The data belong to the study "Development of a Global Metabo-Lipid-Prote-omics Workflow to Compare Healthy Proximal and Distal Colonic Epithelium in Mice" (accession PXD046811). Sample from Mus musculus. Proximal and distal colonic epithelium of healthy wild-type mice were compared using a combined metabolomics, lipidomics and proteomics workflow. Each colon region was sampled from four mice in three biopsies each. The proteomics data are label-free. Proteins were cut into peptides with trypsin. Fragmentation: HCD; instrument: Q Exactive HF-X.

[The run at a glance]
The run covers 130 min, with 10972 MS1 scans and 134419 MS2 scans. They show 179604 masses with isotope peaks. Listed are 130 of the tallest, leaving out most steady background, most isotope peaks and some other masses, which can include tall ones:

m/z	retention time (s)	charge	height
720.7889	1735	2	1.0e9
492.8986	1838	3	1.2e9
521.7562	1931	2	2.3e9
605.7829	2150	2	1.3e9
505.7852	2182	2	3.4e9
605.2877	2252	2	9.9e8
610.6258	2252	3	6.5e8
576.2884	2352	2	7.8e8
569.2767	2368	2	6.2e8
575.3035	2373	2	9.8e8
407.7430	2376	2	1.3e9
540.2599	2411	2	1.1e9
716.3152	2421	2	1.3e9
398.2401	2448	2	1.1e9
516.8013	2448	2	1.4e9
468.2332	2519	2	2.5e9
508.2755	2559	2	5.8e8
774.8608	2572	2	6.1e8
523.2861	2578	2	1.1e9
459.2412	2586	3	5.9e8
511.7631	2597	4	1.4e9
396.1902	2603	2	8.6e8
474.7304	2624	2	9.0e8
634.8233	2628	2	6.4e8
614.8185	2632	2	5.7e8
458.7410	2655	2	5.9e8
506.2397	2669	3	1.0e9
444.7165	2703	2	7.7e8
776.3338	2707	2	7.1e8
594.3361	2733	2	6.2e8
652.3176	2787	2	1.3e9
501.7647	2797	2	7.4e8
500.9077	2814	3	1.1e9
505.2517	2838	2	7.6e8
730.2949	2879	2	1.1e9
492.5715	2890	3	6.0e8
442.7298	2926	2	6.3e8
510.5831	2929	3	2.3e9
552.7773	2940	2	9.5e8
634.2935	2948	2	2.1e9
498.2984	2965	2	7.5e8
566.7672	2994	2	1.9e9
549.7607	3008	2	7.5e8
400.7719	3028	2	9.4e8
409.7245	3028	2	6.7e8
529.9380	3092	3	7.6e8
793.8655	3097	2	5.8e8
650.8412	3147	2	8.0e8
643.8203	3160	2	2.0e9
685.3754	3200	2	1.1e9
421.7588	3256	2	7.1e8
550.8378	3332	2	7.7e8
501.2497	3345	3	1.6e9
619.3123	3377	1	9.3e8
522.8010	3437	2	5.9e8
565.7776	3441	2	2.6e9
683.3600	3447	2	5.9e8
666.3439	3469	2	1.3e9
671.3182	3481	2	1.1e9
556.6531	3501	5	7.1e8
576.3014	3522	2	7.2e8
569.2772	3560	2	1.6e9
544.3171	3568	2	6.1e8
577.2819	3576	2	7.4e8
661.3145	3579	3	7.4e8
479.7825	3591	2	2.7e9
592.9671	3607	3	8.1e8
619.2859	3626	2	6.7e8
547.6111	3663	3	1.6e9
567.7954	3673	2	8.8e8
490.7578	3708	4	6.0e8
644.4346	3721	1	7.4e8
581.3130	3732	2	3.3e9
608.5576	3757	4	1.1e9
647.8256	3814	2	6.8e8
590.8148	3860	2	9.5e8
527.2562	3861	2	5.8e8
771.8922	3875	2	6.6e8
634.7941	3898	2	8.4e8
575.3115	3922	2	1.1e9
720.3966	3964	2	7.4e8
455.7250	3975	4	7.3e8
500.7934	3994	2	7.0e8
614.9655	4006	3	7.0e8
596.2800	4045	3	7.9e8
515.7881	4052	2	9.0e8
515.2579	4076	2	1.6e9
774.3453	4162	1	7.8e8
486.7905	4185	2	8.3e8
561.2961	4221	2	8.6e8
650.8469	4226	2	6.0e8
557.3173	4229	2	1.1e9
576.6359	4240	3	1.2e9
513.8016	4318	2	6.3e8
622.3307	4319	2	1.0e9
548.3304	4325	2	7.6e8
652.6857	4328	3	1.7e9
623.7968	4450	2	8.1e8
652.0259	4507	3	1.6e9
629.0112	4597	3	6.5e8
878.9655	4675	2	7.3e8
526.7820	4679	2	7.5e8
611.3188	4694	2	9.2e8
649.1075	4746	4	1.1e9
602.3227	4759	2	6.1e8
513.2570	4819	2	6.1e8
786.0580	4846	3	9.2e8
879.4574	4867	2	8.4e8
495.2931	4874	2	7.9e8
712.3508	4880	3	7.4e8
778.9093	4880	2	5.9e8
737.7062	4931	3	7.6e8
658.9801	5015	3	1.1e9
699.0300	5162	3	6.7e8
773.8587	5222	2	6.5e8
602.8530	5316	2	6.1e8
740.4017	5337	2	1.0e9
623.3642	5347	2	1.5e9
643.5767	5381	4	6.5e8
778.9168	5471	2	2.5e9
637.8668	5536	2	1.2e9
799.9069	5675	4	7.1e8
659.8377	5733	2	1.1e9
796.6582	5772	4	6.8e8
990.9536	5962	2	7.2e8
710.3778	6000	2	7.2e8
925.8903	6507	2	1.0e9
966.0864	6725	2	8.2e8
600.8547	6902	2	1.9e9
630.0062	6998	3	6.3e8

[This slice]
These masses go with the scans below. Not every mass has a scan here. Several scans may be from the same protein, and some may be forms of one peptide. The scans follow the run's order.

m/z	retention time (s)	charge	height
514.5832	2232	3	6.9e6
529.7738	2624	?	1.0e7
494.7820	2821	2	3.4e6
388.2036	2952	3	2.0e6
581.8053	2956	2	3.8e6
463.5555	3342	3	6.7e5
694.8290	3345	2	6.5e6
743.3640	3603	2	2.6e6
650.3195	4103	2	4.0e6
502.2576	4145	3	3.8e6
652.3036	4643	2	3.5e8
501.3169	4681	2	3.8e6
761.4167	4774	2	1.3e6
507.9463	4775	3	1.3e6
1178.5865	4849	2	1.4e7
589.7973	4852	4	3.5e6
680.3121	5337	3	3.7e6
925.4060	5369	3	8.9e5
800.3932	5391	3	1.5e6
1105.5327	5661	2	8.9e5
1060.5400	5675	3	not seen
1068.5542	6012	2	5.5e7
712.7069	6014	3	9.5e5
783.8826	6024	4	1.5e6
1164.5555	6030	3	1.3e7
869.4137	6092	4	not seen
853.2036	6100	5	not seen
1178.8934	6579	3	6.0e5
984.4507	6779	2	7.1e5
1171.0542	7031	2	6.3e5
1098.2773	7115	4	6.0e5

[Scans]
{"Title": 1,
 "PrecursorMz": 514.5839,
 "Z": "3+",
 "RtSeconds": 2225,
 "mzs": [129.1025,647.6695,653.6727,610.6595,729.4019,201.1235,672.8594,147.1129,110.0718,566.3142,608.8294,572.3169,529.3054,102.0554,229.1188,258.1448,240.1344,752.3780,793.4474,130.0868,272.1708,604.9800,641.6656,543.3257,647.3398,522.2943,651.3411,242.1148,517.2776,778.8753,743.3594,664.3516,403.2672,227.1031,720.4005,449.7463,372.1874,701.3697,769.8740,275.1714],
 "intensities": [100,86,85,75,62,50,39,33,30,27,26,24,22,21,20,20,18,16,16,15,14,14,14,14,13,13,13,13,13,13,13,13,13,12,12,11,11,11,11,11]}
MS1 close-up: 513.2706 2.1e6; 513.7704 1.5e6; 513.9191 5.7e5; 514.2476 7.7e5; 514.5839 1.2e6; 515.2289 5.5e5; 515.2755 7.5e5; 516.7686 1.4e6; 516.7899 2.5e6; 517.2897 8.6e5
Top hit: VGKEDSSSTEFVEK
Est. probability: 0.90
From: Sorting nexin-2 (Snx2, Q9CWK8)
Marked peaks:
129.1025	a_2
147.1129	y_1
102.0554	E immonium
258.1448	y_2-H2O
752.3780	y_6
130.0868	y_1-NH3
522.2943	y_4
651.3411	y_5

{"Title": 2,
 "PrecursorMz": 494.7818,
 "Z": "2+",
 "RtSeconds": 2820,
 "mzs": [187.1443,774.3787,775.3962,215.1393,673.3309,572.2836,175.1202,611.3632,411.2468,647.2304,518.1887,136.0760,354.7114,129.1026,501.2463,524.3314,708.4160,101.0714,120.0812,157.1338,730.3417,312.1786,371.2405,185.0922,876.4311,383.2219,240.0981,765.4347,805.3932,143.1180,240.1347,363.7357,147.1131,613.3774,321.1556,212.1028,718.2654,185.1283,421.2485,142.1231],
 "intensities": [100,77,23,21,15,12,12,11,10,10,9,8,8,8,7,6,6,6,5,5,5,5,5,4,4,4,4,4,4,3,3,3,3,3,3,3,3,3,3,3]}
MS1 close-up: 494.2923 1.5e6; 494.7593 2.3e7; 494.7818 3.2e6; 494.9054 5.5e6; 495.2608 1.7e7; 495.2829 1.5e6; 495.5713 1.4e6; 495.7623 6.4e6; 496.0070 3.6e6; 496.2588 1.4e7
Top hit: FDLNKPVR
Est. probability: 0.90
From: Rabankyrin-5 (Ankfy1, Q810B6)
Marked peaks:
175.1202	y_1
120.0812	F immonium
371.2405	y_3
363.7357	y_6^2
613.3774	y_5
421.2485	y_7^2

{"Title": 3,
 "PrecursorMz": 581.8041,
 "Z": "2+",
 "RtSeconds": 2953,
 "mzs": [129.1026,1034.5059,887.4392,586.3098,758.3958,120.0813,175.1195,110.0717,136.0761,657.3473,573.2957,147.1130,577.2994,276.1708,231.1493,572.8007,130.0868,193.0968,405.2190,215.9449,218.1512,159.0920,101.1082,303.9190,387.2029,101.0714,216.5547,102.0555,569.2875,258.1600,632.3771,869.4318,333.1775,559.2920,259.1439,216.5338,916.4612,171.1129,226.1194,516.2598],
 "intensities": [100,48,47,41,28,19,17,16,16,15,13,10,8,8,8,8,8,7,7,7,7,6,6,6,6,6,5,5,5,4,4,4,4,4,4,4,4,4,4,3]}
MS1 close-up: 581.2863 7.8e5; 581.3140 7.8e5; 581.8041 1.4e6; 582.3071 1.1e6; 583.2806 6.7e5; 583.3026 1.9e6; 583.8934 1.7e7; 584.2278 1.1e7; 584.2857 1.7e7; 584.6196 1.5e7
Top hit: KFETAPGAWR
Est. probability: 0.99
From: Ubiquitin-associated protein 2-like (Ubap2l, Q80X50)
Marked peaks:
1034.5059	y_9
887.4392	y_8
586.3098	y_5
758.3958	y_7
120.0813	F immonium
175.1195	y_1
657.3473	y_6
573.2957	parent-NH3^2
577.2994	b_5
276.1708	b_2
572.8007	parent-H2O^2
159.0920	W immonium
101.1082	a_1
387.2029	b_3-H2O
102.0555	E immonium
569.2875	y_5-NH3
258.1600	b_2-H2O
869.4318	y_8-H2O
559.2920	b_5-H2O
259.1439	b_2-NH3
226.1194	int(APG)

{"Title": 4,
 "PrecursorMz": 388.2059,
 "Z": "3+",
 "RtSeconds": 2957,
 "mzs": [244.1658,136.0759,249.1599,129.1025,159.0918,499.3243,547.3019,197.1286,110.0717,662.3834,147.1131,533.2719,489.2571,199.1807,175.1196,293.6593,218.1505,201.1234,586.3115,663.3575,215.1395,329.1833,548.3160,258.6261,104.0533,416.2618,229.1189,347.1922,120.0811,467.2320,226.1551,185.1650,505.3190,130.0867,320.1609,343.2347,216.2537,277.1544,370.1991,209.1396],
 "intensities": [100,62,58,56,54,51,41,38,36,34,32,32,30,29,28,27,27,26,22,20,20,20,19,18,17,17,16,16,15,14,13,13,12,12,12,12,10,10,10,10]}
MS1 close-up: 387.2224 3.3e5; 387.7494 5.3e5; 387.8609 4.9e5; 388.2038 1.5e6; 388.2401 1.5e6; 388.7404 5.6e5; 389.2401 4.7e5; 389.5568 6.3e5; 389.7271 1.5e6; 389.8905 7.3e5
Top hit: KFETAPGAWR
Est. probability: 0.90
From: Ubiquitin-associated protein 2-like (Ubap2l, Q80X50)
Marked peaks:
159.0918	W immonium
489.2571	y_4
175.1196	y_1
293.6593	y_5^2
586.3115	y_5
120.0811	F immonium

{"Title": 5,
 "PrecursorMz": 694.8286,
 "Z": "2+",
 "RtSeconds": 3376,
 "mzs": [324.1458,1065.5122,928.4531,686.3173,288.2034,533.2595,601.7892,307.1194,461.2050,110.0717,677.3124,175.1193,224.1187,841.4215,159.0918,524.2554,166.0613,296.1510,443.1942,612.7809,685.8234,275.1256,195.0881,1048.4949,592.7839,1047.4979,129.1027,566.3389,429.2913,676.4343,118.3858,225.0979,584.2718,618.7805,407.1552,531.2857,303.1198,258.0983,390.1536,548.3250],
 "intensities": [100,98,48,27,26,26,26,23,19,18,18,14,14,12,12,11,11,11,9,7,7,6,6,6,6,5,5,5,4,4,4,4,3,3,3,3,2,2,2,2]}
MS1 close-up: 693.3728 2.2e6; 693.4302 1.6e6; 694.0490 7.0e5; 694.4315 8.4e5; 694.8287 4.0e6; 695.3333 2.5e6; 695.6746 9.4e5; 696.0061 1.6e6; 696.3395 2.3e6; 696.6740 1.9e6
Top hit: WHHSFYNELR
Est. probability: 0.99
From: Actin, aortic smooth muscle (Acta2, P62737) (or a close relative)
Marked peaks:
324.1458	b_2
1065.5122	y_8
928.4531	y_7
686.3173	parent-NH3^2
288.2034	y_2
533.2595	y_8^2
601.7892	y_9^2
461.2050	b_3
110.0717	H immonium
175.1193	y_1
841.4215	y_6
159.0918	W immonium
524.2554	y_8-H2O^2
296.1510	a_2
443.1942	b_3-H2O
685.8234	parent-H2O^2
275.1256	int(HH)
1048.4949	y_8-NH3
592.7839	y_9-H2O^2
1047.4979	y_8-H2O
225.0979	int(HS)
407.1552	int(YNE)
531.2857	y_4

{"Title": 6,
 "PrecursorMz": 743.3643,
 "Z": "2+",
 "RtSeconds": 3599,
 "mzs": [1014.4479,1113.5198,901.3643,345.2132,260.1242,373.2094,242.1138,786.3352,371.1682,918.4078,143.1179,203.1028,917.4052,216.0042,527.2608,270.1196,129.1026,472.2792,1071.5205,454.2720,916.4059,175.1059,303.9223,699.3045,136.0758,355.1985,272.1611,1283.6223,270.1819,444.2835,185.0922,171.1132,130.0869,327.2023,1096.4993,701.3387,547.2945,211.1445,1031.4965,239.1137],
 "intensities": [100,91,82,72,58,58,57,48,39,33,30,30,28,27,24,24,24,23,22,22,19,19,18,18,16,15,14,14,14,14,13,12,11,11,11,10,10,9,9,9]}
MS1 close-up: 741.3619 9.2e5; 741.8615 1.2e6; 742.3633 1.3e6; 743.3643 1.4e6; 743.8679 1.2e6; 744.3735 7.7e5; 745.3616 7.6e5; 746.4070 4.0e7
Top hit: TTGIVLDSGDGVTHN
Est. probability: 0.99
From: Actin, aortic smooth muscle (Acta2, P62737) (or a close relative)
Marked peaks:
1014.4479	y_10
1113.5198	y_11
901.3643	y_9
345.2132	a_4
260.1242	b_3
373.2094	b_4
242.1138	b_3-H2O
786.3352	y_8
371.1682	y_3
143.1179	int(GI-CO)
203.1028	b_2
527.2608	y_5
270.1196	y_2
472.2792	b_5
454.2720	b_5-H2O
175.1059	a_2
699.3045	y_7
355.1985	b_4-H2O
272.1611	int(TGI)
1283.6223	y_13
270.1819	int(GIV)
444.2835	a_5
185.0922	b_2-H2O
171.1132	int(GI)
1096.4993	y_11-NH3
239.1137	int(TH)

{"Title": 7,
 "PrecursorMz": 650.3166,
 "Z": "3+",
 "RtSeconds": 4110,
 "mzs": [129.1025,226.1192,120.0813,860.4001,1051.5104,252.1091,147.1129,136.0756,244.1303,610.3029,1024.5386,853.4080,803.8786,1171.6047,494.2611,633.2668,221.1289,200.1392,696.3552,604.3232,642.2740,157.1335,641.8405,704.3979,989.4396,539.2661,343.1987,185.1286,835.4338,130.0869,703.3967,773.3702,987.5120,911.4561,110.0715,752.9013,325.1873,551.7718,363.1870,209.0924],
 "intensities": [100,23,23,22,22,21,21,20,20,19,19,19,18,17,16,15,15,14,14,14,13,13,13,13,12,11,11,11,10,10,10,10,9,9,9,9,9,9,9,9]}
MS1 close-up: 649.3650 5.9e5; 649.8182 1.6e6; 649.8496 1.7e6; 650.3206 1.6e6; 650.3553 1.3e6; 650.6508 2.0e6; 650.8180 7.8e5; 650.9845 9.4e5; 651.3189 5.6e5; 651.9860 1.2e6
Top hit: DKVSSKN[Deamidated]SLESYAFNMK
Est. probability: 0.90
From: Heat shock cognate 71 kDa protein (Hspa8, P63017)
Marked peaks:
129.1025	y_1-H2O
226.1192	b_2-H2O
120.0813	F immonium
860.4001	y_7
147.1129	y_1
136.0756	Y immonium
244.1303	b_2
610.3029	y_5
853.4080	y_15^2
803.8786	y_14^2
989.4396	y_8
539.2661	y_4
343.1987	b_3
130.0869	y_1-NH3
773.3702	y_6
325.1873	b_3-H2O
551.7718	y_9^2

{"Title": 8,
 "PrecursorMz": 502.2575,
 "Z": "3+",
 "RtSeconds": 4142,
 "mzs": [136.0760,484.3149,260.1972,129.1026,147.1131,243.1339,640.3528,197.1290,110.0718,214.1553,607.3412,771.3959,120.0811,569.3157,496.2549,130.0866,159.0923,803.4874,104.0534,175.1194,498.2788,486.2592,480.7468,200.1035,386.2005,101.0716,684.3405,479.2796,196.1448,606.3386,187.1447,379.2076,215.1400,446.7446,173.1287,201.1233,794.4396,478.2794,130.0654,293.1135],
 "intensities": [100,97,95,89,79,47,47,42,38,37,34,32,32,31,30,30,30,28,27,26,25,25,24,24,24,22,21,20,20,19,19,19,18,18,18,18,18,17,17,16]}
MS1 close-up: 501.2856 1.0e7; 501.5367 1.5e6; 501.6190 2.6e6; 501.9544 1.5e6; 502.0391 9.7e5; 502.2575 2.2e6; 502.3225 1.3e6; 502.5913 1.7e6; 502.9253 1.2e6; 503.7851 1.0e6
Top hit: QLYESLMAAHVSR
Est. probability: 0.99
From: Protein MIX23 (Mix23, Q8R3Q6)
Marked peaks:
136.0760	Y immonium
640.3528	y_6
110.0718	H immonium
214.1553	a_2
771.3959	y_7
569.3157	y_5
496.2549	parent-H2O^3
104.0534	M immonium
175.1194	y_1
498.2788	y_4
486.2592	y_9^2
386.2005	y_7^2
101.0716	a_1
379.2076	int(AAHV)

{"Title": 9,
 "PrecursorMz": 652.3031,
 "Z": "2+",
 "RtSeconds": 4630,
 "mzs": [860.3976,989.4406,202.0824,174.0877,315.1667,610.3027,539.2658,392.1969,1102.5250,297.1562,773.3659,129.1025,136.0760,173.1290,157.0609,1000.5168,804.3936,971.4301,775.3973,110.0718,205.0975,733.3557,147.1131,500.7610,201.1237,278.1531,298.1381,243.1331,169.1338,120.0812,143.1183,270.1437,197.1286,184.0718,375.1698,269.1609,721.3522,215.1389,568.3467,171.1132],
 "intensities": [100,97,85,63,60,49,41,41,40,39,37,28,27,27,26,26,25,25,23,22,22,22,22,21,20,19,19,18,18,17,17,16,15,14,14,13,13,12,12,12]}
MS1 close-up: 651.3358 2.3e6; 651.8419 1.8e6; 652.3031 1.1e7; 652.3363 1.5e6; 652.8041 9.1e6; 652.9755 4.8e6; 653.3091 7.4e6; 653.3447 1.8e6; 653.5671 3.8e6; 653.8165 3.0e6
Compared with scan 7, this peptide measures about 645.34 Da lighter. Recurring here: that scan's y_1, y_4, y_5, y_6, y_7 and y_8.
Top hit: NSLESYAFNMK
Est. probability: 0.99
From: Heat shock cognate 71 kDa protein (Hspa8, P63017)
Marked peaks:
860.3976	y_7
989.4406	y_8
202.0824	b_2
174.0877	a_2
315.1667	b_3
610.3027	y_5
539.2658	y_4
392.1969	y_3
1102.5250	y_9
297.1562	b_3-H2O
773.3659	y_6
129.1025	y_1-H2O
136.0760	Y immonium
173.1290	int(SL-CO)
971.4301	y_8-H2O
147.1131	y_1
201.1237	int(SL)
278.1531	y_2
298.1381	b_3-NH3
243.1331	int(LE)
120.0812	F immonium
184.0718	b_2-H2O
375.1698	y_3-NH3
215.1389	int(LE-CO)

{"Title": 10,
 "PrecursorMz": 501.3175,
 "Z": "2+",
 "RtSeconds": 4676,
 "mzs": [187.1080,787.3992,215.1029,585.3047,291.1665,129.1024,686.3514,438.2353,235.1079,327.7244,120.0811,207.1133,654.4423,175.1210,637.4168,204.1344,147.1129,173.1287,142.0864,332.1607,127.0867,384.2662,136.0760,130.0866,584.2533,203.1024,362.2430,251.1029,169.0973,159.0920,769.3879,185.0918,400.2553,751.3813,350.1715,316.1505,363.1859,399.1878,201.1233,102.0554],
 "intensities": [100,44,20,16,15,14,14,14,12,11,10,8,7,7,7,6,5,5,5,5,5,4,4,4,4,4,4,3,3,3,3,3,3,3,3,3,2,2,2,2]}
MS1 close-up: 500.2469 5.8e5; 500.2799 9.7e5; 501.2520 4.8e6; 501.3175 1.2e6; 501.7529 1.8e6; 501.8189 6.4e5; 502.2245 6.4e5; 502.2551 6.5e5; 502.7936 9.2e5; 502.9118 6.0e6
Top hit: SFLPLLRR
Est. probability: 0.90
From: D-beta-hydroxybutyrate dehydrogenase, mitochondrial (Bdh1, Q80XN0)
Marked peaks:
235.1079	b_2
327.7244	y_5^2
120.0811	F immonium
207.1133	a_2
654.4423	y_5
175.1210	y_1
637.4168	y_5-NH3
384.2662	y_6^2
Likely co-fragmented peptide: DVTTFFSGK (2+, m/z 501.25): y_1 147.1129, y_2 204.1344, b_2 215.1029, y_3 291.1665, b_3 316.1505, y_4 438.2353, y_5 585.3047, y_6 686.3514, y_7 787.3992

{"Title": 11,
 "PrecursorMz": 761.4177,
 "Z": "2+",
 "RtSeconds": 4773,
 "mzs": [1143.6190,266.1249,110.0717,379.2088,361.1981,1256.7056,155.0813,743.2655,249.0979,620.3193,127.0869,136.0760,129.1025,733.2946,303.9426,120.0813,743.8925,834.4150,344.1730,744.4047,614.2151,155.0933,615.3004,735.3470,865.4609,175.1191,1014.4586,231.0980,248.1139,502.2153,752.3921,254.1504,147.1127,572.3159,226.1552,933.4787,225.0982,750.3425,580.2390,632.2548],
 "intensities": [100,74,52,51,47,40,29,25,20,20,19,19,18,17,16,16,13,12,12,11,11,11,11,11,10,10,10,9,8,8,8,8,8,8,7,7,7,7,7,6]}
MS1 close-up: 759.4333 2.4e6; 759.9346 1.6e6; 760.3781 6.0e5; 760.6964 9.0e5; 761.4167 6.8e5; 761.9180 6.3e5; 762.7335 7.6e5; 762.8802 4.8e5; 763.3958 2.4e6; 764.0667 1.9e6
Top hit: HQLPLVVDAIC[Carbamidomethyl]TR
Est. probability: 0.99
From: Rabankyrin-5 (Ankfy1, Q810B6)
Marked peaks:
1143.6190	y_10
266.1249	b_2
110.0717	H immonium
379.2088	b_3
361.1981	b_3-H2O
1256.7056	y_11
249.0979	b_2-NH3
620.3193	y_5
834.4150	y_7
735.3470	y_6
175.1191	y_1
248.1139	b_2-H2O
572.3159	y_10^2
933.4787	y_8

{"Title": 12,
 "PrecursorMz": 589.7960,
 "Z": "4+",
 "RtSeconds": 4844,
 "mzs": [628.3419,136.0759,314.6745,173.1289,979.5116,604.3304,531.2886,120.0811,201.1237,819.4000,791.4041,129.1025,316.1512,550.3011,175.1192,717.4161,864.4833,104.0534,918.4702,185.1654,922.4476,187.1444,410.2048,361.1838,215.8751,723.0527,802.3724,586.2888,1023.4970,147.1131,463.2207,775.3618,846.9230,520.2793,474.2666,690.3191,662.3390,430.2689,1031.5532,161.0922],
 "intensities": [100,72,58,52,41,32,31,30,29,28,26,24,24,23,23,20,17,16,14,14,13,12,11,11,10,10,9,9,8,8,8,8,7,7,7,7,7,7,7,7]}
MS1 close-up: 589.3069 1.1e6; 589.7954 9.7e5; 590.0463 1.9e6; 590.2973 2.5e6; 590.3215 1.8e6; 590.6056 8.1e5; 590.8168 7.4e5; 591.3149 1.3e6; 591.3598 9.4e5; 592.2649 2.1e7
Top hit: KDLYANNVLSGGTTMYPGIADR
Est. probability: 0.99
From: Actin, aortic smooth muscle (Acta2, P62737) (or a close relative)
Marked peaks:
628.3419	y_6
136.0759	Y immonium
314.6745	y_6^2
173.1289	int(LS-CO)
531.2886	y_5
201.1237	int(LS)
819.4000	b_7
791.4041	y_7
175.1192	y_1
104.0534	M immonium
918.4702	b_8
922.4476	y_8
410.2048	b_7^2
361.1838	y_3
802.3724	b_7-NH3
1023.4970	y_9
463.2207	int(DLYA)
520.2793	b_4
474.2666	y_4
1031.5532	b_9

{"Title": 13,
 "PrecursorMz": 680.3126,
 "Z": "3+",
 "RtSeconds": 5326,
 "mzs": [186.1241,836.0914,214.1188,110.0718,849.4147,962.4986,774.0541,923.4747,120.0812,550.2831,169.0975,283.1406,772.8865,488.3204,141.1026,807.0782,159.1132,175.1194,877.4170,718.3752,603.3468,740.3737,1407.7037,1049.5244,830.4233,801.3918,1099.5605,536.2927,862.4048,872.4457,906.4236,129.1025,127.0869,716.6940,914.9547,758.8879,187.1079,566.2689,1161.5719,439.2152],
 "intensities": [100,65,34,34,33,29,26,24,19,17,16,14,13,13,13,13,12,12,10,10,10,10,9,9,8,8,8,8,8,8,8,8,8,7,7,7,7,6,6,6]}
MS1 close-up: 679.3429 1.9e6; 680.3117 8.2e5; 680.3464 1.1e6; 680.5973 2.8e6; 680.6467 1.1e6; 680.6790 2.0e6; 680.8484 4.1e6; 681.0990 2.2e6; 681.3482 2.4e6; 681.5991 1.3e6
Top hit: GGGGGGGGSFRGGGGGGGGSFRGGGR
Est. probability: 0.60
From: H/ACA ribonucleoprotein complex subunit 1 (Gar1, Q9CY66), if the peptide is right
Marked peaks:
120.0812	F immonium
175.1194	y_1
877.4170	y_21^2
718.3752	y_7-H2O
Likely co-fragmented peptide: NVSVTAYRPLGGSGGGFHLMDDTVIR (4+, m/z 680.60): b_2 214.1188, y_4 488.3204, y_5 603.3468, y_7 849.4147, y_8 962.4986, y_9 1099.5605

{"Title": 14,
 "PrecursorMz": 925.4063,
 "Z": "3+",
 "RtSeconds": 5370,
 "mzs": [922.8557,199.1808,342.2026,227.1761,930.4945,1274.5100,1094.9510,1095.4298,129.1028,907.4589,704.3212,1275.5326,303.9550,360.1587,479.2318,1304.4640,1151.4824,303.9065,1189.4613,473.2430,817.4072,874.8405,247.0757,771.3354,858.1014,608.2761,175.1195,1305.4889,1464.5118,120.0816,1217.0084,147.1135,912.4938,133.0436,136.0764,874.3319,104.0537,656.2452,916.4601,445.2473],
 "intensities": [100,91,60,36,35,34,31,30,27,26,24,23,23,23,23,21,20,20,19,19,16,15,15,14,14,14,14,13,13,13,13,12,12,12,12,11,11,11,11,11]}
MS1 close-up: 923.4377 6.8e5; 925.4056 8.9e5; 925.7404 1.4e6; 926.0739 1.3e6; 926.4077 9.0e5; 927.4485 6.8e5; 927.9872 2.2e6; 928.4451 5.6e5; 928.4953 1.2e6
Top hit: LLDMLSKEPPWC[Carbamidomethyl]DGSNC[Carbamidomethyl]YEC[Carbamidomethyl]TAK
Est. probability: 0.99
From: Rabankyrin-5 (Ankfy1, Q810B6)
Marked peaks:
922.8557	y_15^2
199.1808	a_2
342.2026	b_3
227.1761	b_2
930.4945	b_8
1274.5100	y_21^2
1094.9510	y_18^2
129.1028	y_1-H2O
360.1587	int(LDM)
479.2318	y_4
1151.4824	y_19^2
1189.4613	y_10
473.2430	b_4
874.8405	y_14^2 iso1
247.0757	int(DM)
771.3354	y_6
608.2761	y_5
1464.5118	y_12
1217.0084	y_20^2
147.1135	y_1
912.4938	b_8-H2O
133.0436	C(cam) immonium
136.0764	Y immonium
874.3319	y_14^2
104.0537	M immonium
445.2473	a_4

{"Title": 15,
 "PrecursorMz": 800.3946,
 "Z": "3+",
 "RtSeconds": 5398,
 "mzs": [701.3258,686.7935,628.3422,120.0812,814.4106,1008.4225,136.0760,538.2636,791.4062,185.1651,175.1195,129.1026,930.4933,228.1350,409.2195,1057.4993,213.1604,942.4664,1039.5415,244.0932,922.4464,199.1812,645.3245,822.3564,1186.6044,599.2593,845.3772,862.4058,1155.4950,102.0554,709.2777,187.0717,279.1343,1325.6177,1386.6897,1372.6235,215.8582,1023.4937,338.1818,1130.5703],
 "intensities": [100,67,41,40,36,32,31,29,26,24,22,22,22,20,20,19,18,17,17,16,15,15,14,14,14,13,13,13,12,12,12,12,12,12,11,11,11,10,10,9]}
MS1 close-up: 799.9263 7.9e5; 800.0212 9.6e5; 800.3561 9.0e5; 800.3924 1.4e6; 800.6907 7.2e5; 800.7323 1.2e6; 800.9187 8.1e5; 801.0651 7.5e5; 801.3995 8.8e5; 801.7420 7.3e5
Top hit: K[Carbamyl]DLYANNVLSGGTTMYPGIADR
Est. probability: 0.30
Other possibilities: [Carbamyl]-KDLYANNVLSGGTTMYPGIADR (0.05)
The doubt is over which residue is modified.
From: Actin, aortic smooth muscle (Acta2, P62737) (or a close relative), if the peptide is right
Marked peaks (top candidate):
628.3422	y_6
136.0760	Y immonium
791.4062	y_7
175.1195	y_1
922.4464	y_8
845.3772	b_7-NH3
862.4058	b_7
1325.6177	y_13
1023.4937	y_9

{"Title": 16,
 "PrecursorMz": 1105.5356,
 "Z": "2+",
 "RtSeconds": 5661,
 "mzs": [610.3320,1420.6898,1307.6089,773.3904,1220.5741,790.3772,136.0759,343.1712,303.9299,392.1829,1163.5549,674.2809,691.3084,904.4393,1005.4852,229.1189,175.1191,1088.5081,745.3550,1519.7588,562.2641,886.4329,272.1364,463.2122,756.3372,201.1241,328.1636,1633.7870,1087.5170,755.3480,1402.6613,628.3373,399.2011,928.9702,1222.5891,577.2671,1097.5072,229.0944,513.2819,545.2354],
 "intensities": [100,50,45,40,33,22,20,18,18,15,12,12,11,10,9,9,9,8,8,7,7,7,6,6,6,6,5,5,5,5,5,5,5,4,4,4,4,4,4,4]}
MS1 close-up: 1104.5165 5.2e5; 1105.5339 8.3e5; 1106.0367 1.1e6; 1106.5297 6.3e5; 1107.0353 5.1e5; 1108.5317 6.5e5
Top hit: DLYANNVLSGGTTMYPGIAD[Dehydrated]R
Est. probability: 0.90
From: Actin, aortic smooth muscle (Acta2, P62737) (or a close relative)
Marked peaks:
610.3320	y_6
1420.6898	y_14
1307.6089	y_13
773.3904	y_7
1220.5741	y_12
790.3772	b_7
136.0759	Y immonium
343.1712	y_3
392.1829	b_3
1163.5549	y_11
674.2809	b_6-NH3
691.3084	b_6
904.4393	y_8
1005.4852	y_9
229.1189	b_2
175.1191	y_1
1088.5081	y_10-H2O
1519.7588	y_15
886.4329	b_8-NH3
272.1364	y_2
201.1241	a_2
328.1636	int(NNV)
1633.7870	y_16
1087.5170	b_11-NH3
399.2011	int(ANNV)
577.2671	b_5
229.0944	int(NN)
513.2819	y_5

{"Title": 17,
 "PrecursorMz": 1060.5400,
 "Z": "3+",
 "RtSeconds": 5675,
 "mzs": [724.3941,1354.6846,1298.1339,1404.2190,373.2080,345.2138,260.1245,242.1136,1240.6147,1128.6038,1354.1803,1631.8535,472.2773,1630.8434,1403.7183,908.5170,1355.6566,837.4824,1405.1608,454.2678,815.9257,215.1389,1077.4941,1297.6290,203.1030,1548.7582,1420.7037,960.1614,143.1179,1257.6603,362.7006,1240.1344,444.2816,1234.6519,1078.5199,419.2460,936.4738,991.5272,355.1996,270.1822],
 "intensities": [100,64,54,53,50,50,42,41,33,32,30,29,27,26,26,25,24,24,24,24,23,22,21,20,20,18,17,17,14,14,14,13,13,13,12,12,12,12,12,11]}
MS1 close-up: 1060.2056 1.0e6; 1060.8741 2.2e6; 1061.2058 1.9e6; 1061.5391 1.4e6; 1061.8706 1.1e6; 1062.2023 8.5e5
Top hit: TTGIVLDSGDGVTHN[Ammonia-loss]VPIYEGYALPHAIMR
Est. probability: 0.35
From: Actin, aortic smooth muscle (Acta2, P62737) (or a close relative), if the peptide is right
Marked peaks:
724.3941	y_6
1354.6846	y_25^2
1298.1339	y_24^2
1404.2190	y_26^2
373.2080	b_4
345.2138	a_4
260.1245	b_3
242.1136	b_3-H2O
1240.6147	y_23^2
1128.6038	y_10
1631.8535	y_14 iso1
472.2773	b_5
1630.8434	y_14
908.5170	y_8
837.4824	y_7
454.2678	b_5-H2O
815.9257	y_14^2
203.1030	b_2
1420.7037	y_12
1257.6603	y_11
362.7006	y_6^2
444.2816	a_5
419.2460	y_3
355.1996	b_4-H2O
270.1822	int(GIV)

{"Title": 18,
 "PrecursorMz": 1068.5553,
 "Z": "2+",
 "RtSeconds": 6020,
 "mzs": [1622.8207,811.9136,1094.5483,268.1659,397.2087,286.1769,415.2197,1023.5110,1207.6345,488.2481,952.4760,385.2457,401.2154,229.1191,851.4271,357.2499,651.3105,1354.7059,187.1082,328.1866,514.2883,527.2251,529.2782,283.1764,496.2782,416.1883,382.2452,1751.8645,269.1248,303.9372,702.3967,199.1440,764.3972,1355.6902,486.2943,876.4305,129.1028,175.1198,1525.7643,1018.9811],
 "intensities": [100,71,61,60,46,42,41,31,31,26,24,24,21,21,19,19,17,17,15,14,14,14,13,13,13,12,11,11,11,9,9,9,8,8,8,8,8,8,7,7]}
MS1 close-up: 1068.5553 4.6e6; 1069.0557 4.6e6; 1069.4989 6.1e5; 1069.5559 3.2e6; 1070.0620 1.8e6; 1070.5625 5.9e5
Top hit: VSVVEPGNFIAATSLYSPER
Est. probability: 0.99
From: D-beta-hydroxybutyrate dehydrogenase, mitochondrial (Bdh1, Q80XN0)
Marked peaks:
1622.8207	y_15
811.9136	y_15^2
1094.5483	y_10
268.1659	b_3-H2O
286.1769	b_3
415.2197	int(SVVE)
1023.5110	y_9
1207.6345	y_11
488.2481	y_4
952.4760	y_8
385.2457	b_4
401.2154	y_3
229.1191	int(VE)
851.4271	y_7
357.2499	a_4
651.3105	y_5
1354.7059	y_12
187.1082	b_2
328.1866	int(VVE)
514.2883	b_5
529.2782	int(PGNFI)
496.2782	b_5-H2O
1751.8645	y_16
269.1248	int(PGN)
199.1440	int(VV)
764.3972	y_6
1355.6902	b_14-NH3
486.2943	a_5
876.4305	y_16^2
175.1198	y_1
1525.7643	y_14

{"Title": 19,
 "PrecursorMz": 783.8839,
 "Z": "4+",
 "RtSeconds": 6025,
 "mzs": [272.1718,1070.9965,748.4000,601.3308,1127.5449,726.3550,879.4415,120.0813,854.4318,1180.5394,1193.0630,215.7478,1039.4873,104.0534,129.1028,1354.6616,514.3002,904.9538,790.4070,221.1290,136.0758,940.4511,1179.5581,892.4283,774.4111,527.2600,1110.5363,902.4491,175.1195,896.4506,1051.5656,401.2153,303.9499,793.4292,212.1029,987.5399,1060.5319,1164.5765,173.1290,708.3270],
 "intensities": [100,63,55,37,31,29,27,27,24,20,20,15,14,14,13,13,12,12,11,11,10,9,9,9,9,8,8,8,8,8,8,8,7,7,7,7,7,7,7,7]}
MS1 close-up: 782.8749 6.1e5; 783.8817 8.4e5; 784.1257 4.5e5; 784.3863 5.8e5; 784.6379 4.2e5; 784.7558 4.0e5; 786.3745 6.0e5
Top hit: AAQQRPEEVRDLWQTC[Carbamidomethyl]GDLMFSLEPR
Est. probability: 0.90
From: Dipeptidyl peptidase 3 (Dpp3, Q99KK7)
Marked peaks:
272.1718	y_2
1070.9965	b_18^2
748.4000	y_6
601.3308	y_5
1127.5449	b_19^2
879.4415	y_7
120.0813	F immonium
854.4318	b_14^2
1193.0630	b_20^2
104.0534	M immonium
514.3002	y_4
904.9538	b_15^2
790.4070	b_13^2
892.4283	b_8-H2O
175.1195	y_1
896.4506	b_15-NH3^2
401.2153	y_3
1164.5765	y_10

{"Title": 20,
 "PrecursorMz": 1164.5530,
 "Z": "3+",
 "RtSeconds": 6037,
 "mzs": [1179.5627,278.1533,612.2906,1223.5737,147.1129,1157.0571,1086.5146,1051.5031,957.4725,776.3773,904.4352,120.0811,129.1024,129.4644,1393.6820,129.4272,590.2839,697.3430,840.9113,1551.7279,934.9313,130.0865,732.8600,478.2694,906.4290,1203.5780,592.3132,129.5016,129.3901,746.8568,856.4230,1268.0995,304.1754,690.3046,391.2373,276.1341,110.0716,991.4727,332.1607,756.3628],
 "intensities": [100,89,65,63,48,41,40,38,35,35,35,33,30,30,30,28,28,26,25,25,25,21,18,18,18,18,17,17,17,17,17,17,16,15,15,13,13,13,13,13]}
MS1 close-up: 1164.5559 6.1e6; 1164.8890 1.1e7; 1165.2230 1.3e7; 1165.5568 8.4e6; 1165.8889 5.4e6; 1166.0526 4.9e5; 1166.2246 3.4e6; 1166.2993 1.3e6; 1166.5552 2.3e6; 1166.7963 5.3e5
Top hit: FRC[Carbamidomethyl]PETLFQPSFIGMESAGIHETTYNSIMK
Est. probability: 0.99
From: Actin, aortic smooth muscle (Acta2, P62737) (or a close relative)
Marked peaks:
1179.5627	b_9
278.1533	y_2
612.2906	y_10^2
1223.5737	y_10
147.1129	y_1
1157.0571	y_21^2
1086.5146	y_9
1051.5031	b_8
957.4725	y_8
776.3773	y_14^2
904.4352	b_7
120.0811	F immonium
129.1024	y_1-H2O
1393.6820	y_12
590.2839	b_9^2
697.3430	y_12^2
840.9113	b_14^2
934.9313	y_17^2
130.0865	y_1-NH3
732.8600	y_13^2
478.2694	y_4
906.4290	b_15^2
1203.5780	b_21^2
592.3132	y_5
746.8568	b_12-H2O^2
856.4230	y_7
1268.0995	b_22^2
304.1754	b_2
690.3046	b_5
391.2373	y_3
276.1341	int(FQ)
110.0716	H immonium
991.4727	y_18^2
332.1607	int(PSF)

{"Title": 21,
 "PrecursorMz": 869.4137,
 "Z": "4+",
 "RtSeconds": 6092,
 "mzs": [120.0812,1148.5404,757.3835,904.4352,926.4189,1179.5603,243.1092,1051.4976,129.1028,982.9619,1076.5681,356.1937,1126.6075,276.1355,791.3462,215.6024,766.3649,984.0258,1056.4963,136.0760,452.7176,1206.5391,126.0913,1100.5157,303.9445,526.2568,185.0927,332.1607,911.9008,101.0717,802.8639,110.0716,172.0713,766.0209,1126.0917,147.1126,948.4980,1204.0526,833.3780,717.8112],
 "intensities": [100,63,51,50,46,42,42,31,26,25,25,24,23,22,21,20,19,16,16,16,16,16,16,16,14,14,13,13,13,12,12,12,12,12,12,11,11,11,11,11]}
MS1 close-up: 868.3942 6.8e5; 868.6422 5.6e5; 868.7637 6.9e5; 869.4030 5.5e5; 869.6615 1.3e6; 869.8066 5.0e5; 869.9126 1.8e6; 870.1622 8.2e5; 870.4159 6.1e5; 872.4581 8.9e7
Top hit: FRC[Carbamidomethyl]PETLFQPSFIGMESAGIHETTYN[Ammonia-loss]SIMK
Est. probability: 0.35
From: Actin, aortic smooth muscle (Acta2, P62737) (or a close relative), if the peptide is right
Marked peaks:
120.0812	F immonium
1148.5404	y_21^2
904.4352	b_7
926.4189	y_17^2
1179.5603	b_9
1051.4976	b_8
129.1028	y_1-H2O
982.9619	y_18^2
276.1355	int(FQ)
791.3462	b_6
1056.4963	y_19^2
136.0760	Y immonium
452.7176	b_7^2
1206.5391	y_10
526.2568	b_8^2
185.0927	int(PS)
332.1607	int(PSF)
101.0717	Q immonium
110.0716	H immonium
766.0209	y_21^3
147.1126	y_1
1204.0526	y_22-NH3^2

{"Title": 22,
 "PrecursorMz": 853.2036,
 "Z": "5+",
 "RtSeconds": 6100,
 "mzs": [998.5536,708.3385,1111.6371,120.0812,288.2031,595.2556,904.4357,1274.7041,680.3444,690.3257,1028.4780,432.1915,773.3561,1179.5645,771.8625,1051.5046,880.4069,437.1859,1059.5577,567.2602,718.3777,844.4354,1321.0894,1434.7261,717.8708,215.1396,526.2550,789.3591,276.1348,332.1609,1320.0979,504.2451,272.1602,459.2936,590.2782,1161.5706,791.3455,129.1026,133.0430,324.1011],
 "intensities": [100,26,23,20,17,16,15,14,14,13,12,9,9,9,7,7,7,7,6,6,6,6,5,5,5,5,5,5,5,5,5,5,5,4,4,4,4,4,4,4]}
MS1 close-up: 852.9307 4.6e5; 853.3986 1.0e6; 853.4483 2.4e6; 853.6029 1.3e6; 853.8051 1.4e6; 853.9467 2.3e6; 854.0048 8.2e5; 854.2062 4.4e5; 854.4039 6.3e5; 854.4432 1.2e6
Top hit: FRC[Carbamidomethyl]PETLFQPSFIGMESAGIHETTYNSIM[Oxidation]KC[Carbamidomethyl]D[Dehydrated]IDIR
Est. probability: 0.15
Other possibilities: FRC[Carbamidomethyl]PETLFQPSFIGMESAGIHETTYNSIM[Oxidation]KC[Carbamidomethyl]DID[Dehydrated]IR (0.15)
The doubt is over which residue is modified.
From: Actin, aortic smooth muscle (Acta2, P62737) (or a close relative), if the peptide is right
Marked peaks (top candidate):
120.0812	F immonium
288.2031	y_2
904.4357	b_7
1028.4780	y_27^3
773.3561	y_6
1179.5645	b_9
1051.5046	b_8
880.4069	y_23^3
526.2550	b_8^2
332.1609	int(PSF)
1320.0979	y_23^2
590.2782	b_9^2
1161.5706	y_9
791.3455	b_6
133.0430	C(cam) immonium

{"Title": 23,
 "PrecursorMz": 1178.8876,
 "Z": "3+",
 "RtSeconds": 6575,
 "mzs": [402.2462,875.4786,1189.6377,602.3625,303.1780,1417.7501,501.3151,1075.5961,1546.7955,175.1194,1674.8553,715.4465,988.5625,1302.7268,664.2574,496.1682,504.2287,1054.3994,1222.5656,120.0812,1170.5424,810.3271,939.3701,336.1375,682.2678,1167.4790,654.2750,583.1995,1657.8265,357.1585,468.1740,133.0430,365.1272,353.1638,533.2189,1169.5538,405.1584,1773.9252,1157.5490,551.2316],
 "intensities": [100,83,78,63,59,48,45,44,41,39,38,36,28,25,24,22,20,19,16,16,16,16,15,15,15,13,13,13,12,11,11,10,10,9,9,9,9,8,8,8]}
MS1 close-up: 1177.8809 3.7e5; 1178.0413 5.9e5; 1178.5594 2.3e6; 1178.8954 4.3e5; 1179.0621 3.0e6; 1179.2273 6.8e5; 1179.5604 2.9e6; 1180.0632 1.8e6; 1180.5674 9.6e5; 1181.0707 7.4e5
Top hit: not identified

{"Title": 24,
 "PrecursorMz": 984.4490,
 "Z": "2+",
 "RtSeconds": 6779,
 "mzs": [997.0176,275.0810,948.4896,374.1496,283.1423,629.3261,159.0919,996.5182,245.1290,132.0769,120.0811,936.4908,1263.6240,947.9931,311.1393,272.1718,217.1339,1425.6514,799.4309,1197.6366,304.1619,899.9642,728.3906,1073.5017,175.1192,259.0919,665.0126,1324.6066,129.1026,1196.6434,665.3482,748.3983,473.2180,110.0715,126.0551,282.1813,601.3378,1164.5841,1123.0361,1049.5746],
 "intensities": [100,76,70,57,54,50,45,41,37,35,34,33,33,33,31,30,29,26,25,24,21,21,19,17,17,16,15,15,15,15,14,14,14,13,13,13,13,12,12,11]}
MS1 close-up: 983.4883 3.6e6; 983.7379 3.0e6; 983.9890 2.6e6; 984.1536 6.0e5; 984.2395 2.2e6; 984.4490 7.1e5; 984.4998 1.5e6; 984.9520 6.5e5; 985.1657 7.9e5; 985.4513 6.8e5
Against scan 19, this peptide measures about 1164.62 Da lighter. The peaks in common include scan 19's y_1, y_2, y_5, y_6 and y_10.
Top hit: DLWQTC[Carbamidomethyl]GDLMFSLEPR
Est. probability: 0.90
From: Dipeptidyl peptidase 3 (Dpp3, Q99KK7)
Marked peaks:
159.0919	W immonium
120.0811	F immonium
272.1718	y_2
1425.6514	y_12
175.1192	y_1
1324.6066	y_11
748.3983	y_6
601.3378	y_5
1164.5841	y_10
Likely co-fragmented peptide: NC[Carbamidomethyl]VVELNFGQKEEPFFPPPEEFVFIHAVPVEER (4+, m/z 983.24): b_2 275.0810, y_2 304.1619, b_3 374.1496, b_4 473.2180, y_5 629.3261, y_6 728.3906, y_7 799.4309, y_8 936.4908, y_9 1049.5746, y_10 1196.6434

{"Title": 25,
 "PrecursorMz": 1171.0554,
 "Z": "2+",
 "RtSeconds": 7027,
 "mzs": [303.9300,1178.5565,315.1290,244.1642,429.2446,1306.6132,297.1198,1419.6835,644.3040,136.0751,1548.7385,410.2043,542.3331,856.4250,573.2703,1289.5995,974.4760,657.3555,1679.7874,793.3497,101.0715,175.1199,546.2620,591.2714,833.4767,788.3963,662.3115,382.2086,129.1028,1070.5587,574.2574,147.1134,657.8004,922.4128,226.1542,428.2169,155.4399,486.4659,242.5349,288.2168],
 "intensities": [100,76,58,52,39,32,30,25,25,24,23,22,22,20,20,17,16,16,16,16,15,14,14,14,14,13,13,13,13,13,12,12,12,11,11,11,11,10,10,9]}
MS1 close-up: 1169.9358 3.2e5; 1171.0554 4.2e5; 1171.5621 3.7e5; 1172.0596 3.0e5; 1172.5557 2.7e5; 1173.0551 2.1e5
Top hit: EGQLYAMELQGFWMDIGQPK
Est. probability: 0.99
From: Mannose-1-phosphate guanylyltransferase catalytic subunit beta (Gmppb, Q8BTZ7)
Marked peaks:
1178.5565	y_10
315.1290	b_3
244.1642	y_2
429.2446	y_4
1306.6132	y_11
297.1198	b_3-H2O
1419.6835	y_12
644.3040	b_6-H2O
136.0751	Y immonium
1548.7385	y_13
410.2043	b_4-H2O
542.3331	y_5
573.2703	b_5-H2O
1289.5995	y_11-NH3
974.4760	y_8
657.3555	y_6
1679.7874	y_14
793.3497	b_7
101.0715	Q immonium
591.2714	b_5
788.3963	y_7
662.3115	b_6
129.1028	y_1-H2O
574.2574	b_5-NH3
147.1134	y_1
922.4128	b_8
226.1542	y_2-H2O
428.2169	b_4

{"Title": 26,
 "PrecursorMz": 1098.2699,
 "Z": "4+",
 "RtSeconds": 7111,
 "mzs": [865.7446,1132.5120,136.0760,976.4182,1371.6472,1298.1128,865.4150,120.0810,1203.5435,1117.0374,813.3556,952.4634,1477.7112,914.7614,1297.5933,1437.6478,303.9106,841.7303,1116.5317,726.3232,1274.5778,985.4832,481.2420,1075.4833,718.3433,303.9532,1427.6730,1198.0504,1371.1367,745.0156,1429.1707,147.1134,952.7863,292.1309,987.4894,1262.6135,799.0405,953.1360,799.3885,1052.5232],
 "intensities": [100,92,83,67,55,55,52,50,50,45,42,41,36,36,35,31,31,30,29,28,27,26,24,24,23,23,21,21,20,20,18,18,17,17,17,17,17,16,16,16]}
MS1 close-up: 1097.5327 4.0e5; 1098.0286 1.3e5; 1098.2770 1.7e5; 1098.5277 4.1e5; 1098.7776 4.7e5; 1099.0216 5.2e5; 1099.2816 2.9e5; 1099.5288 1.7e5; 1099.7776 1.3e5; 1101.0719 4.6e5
Top hit: AQDPDQLRQHALAEGLTEEEYQAFLVYAAGVYSNMGNYK
Est. probability: 0.90
From: Dipeptidyl peptidase 3 (Dpp3, Q99KK7)
Marked peaks:
865.7446	b_23^3 iso1
1132.5120	y_10
136.0760	Y immonium
976.4182	y_8
1371.6472	y_24-H2O^2
865.4150	b_23^3
120.0810	F immonium
1203.5435	y_11
1117.0374	b_20^2 iso1
813.3556	y_7
1297.5933	b_23^2
1437.6478	y_13
841.7303	b_22^3
1116.5317	b_20^2
726.3232	y_6
1274.5778	y_12
481.2420	y_4
1075.4833	y_9
1427.6730	b_25^2
1198.0504	b_21^2
1371.1367	b_24^2
147.1134	y_1
292.1309	int(YQ)
987.4894	b_18^2
799.0405	b_21^3
1052.5232	b_9

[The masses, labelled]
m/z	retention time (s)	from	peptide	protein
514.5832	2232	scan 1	VGKEDSSSTEFVEK	Snx2
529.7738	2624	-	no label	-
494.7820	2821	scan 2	FDLNKPVR	Ankfy1
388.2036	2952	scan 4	KFETAPGAWR	Ubap2l
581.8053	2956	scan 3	KFETAPGAWR	Ubap2l
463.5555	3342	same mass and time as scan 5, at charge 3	WHHSFYNELR	Acta2 (or a close relative)
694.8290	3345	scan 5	WHHSFYNELR	Acta2 (or a close relative)
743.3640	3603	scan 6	TTGIVLDSGDGVTHN	Acta2 (or a close relative)
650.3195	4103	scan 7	DKVSSKN[Deamidated]SLESYAFNMK	Hspa8
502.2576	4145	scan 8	QLYESLMAAHVSR	Mix23
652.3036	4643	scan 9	NSLESYAFNMK	Hspa8
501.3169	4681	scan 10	SFLPLLRR	Bdh1
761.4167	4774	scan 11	HQLPLVVDAIC[Carbamidomethyl]TR	Ankfy1
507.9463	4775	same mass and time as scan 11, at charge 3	HQLPLVVDAIC[Carbamidomethyl]TR	Ankfy1
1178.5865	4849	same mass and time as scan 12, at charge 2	KDLYANNVLSGGTTMYPGIADR	Acta2 (or a close relative)
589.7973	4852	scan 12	KDLYANNVLSGGTTMYPGIADR	Acta2 (or a close relative)
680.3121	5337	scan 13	GGGGGGGGSFRGGGGGGGGSFRGGGR (uncertain)	Gar1, if the peptide is right
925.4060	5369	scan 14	LLDMLSKEPPWC[Carbamidomethyl]DGSNC[Carbamidomethyl]YEC[Carbamidomethyl]TAK	Ankfy1
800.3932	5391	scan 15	K[Carbamyl]DLYANNVLSGGTTMYPGIADR (only a guess)	Acta2 (or a close relative), if the peptide is right
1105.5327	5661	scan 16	DLYANNVLSGGTTMYPGIAD[Dehydrated]R	Acta2 (or a close relative)
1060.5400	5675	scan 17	TTGIVLDSGDGVTHN[Ammonia-loss]VPIYEGYALPHAIMR (only a guess)	Acta2 (or a close relative), if the peptide is right
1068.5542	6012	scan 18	VSVVEPGNFIAATSLYSPER	Bdh1
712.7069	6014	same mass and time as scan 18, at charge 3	VSVVEPGNFIAATSLYSPER	Bdh1
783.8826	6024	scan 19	AAQQRPEEVRDLWQTC[Carbamidomethyl]GDLMFSLEPR	Dpp3
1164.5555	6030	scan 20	FRC[Carbamidomethyl]PETLFQPSFIGMESAGIHETTYNSIMK	Acta2 (or a close relative)
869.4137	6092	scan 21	FRC[Carbamidomethyl]PETLFQPSFIGMESAGIHETTYN[Ammonia-loss]SIMK (only a guess)	Acta2 (or a close relative), if the peptide is right
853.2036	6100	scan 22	FRC[Carbamidomethyl]PETLFQPSFIGMESAGIHETTYNSIM[Oxidation]KC[Carbamidomethyl]D[Dehydrated]IDIR (only a guess)	Acta2 (or a close relative), if the peptide is right
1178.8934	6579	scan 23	no label	-
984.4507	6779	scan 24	DLWQTC[Carbamidomethyl]GDLMFSLEPR	Dpp3
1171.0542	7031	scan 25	EGQLYAMELQGFWMDIGQPK	Gmppb
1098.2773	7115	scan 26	AQDPDQLRQHALAEGLTEEEYQAFLVYAAGVYSNMGNYK	Dpp3

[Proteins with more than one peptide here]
- Scans 2, 11 and 14: 3 peptides of Rabankyrin-5 (Ankfy1, Q810B6). These scans cover residues 665-677, 1094-1116 and 1147-1154 of its 1169 residues.
- Scans 5, 6, 12, 16 and 20: 5 peptides of Actin, aortic smooth muscle (Acta2, P62737). These scans cover residues 88-97, 150-164, 257-286 and 293-314 of its 377 residues. Each could also come from a close relative. Scans 15, 17, 21 and 22 may belong here too.
- Scans 7 and 9: 2 peptides of Heat shock cognate 71 kDa protein (Hspa8, P63017). These scans cover residues 534-550 of its 646 residues.
- Scans 10 and 18: 2 peptides of D-beta-hydroxybutyrate dehydrogenase, mitochondrial (Bdh1, Q80XN0). These scans cover residues 178-185 and 233-252 of its 343 residues.
- Scans 19, 24 and 26: 3 peptides of Dipeptidyl peptidase 3 (Dpp3, Q99KK7). These scans cover residues 69-107 and 132-157 of its 738 residues.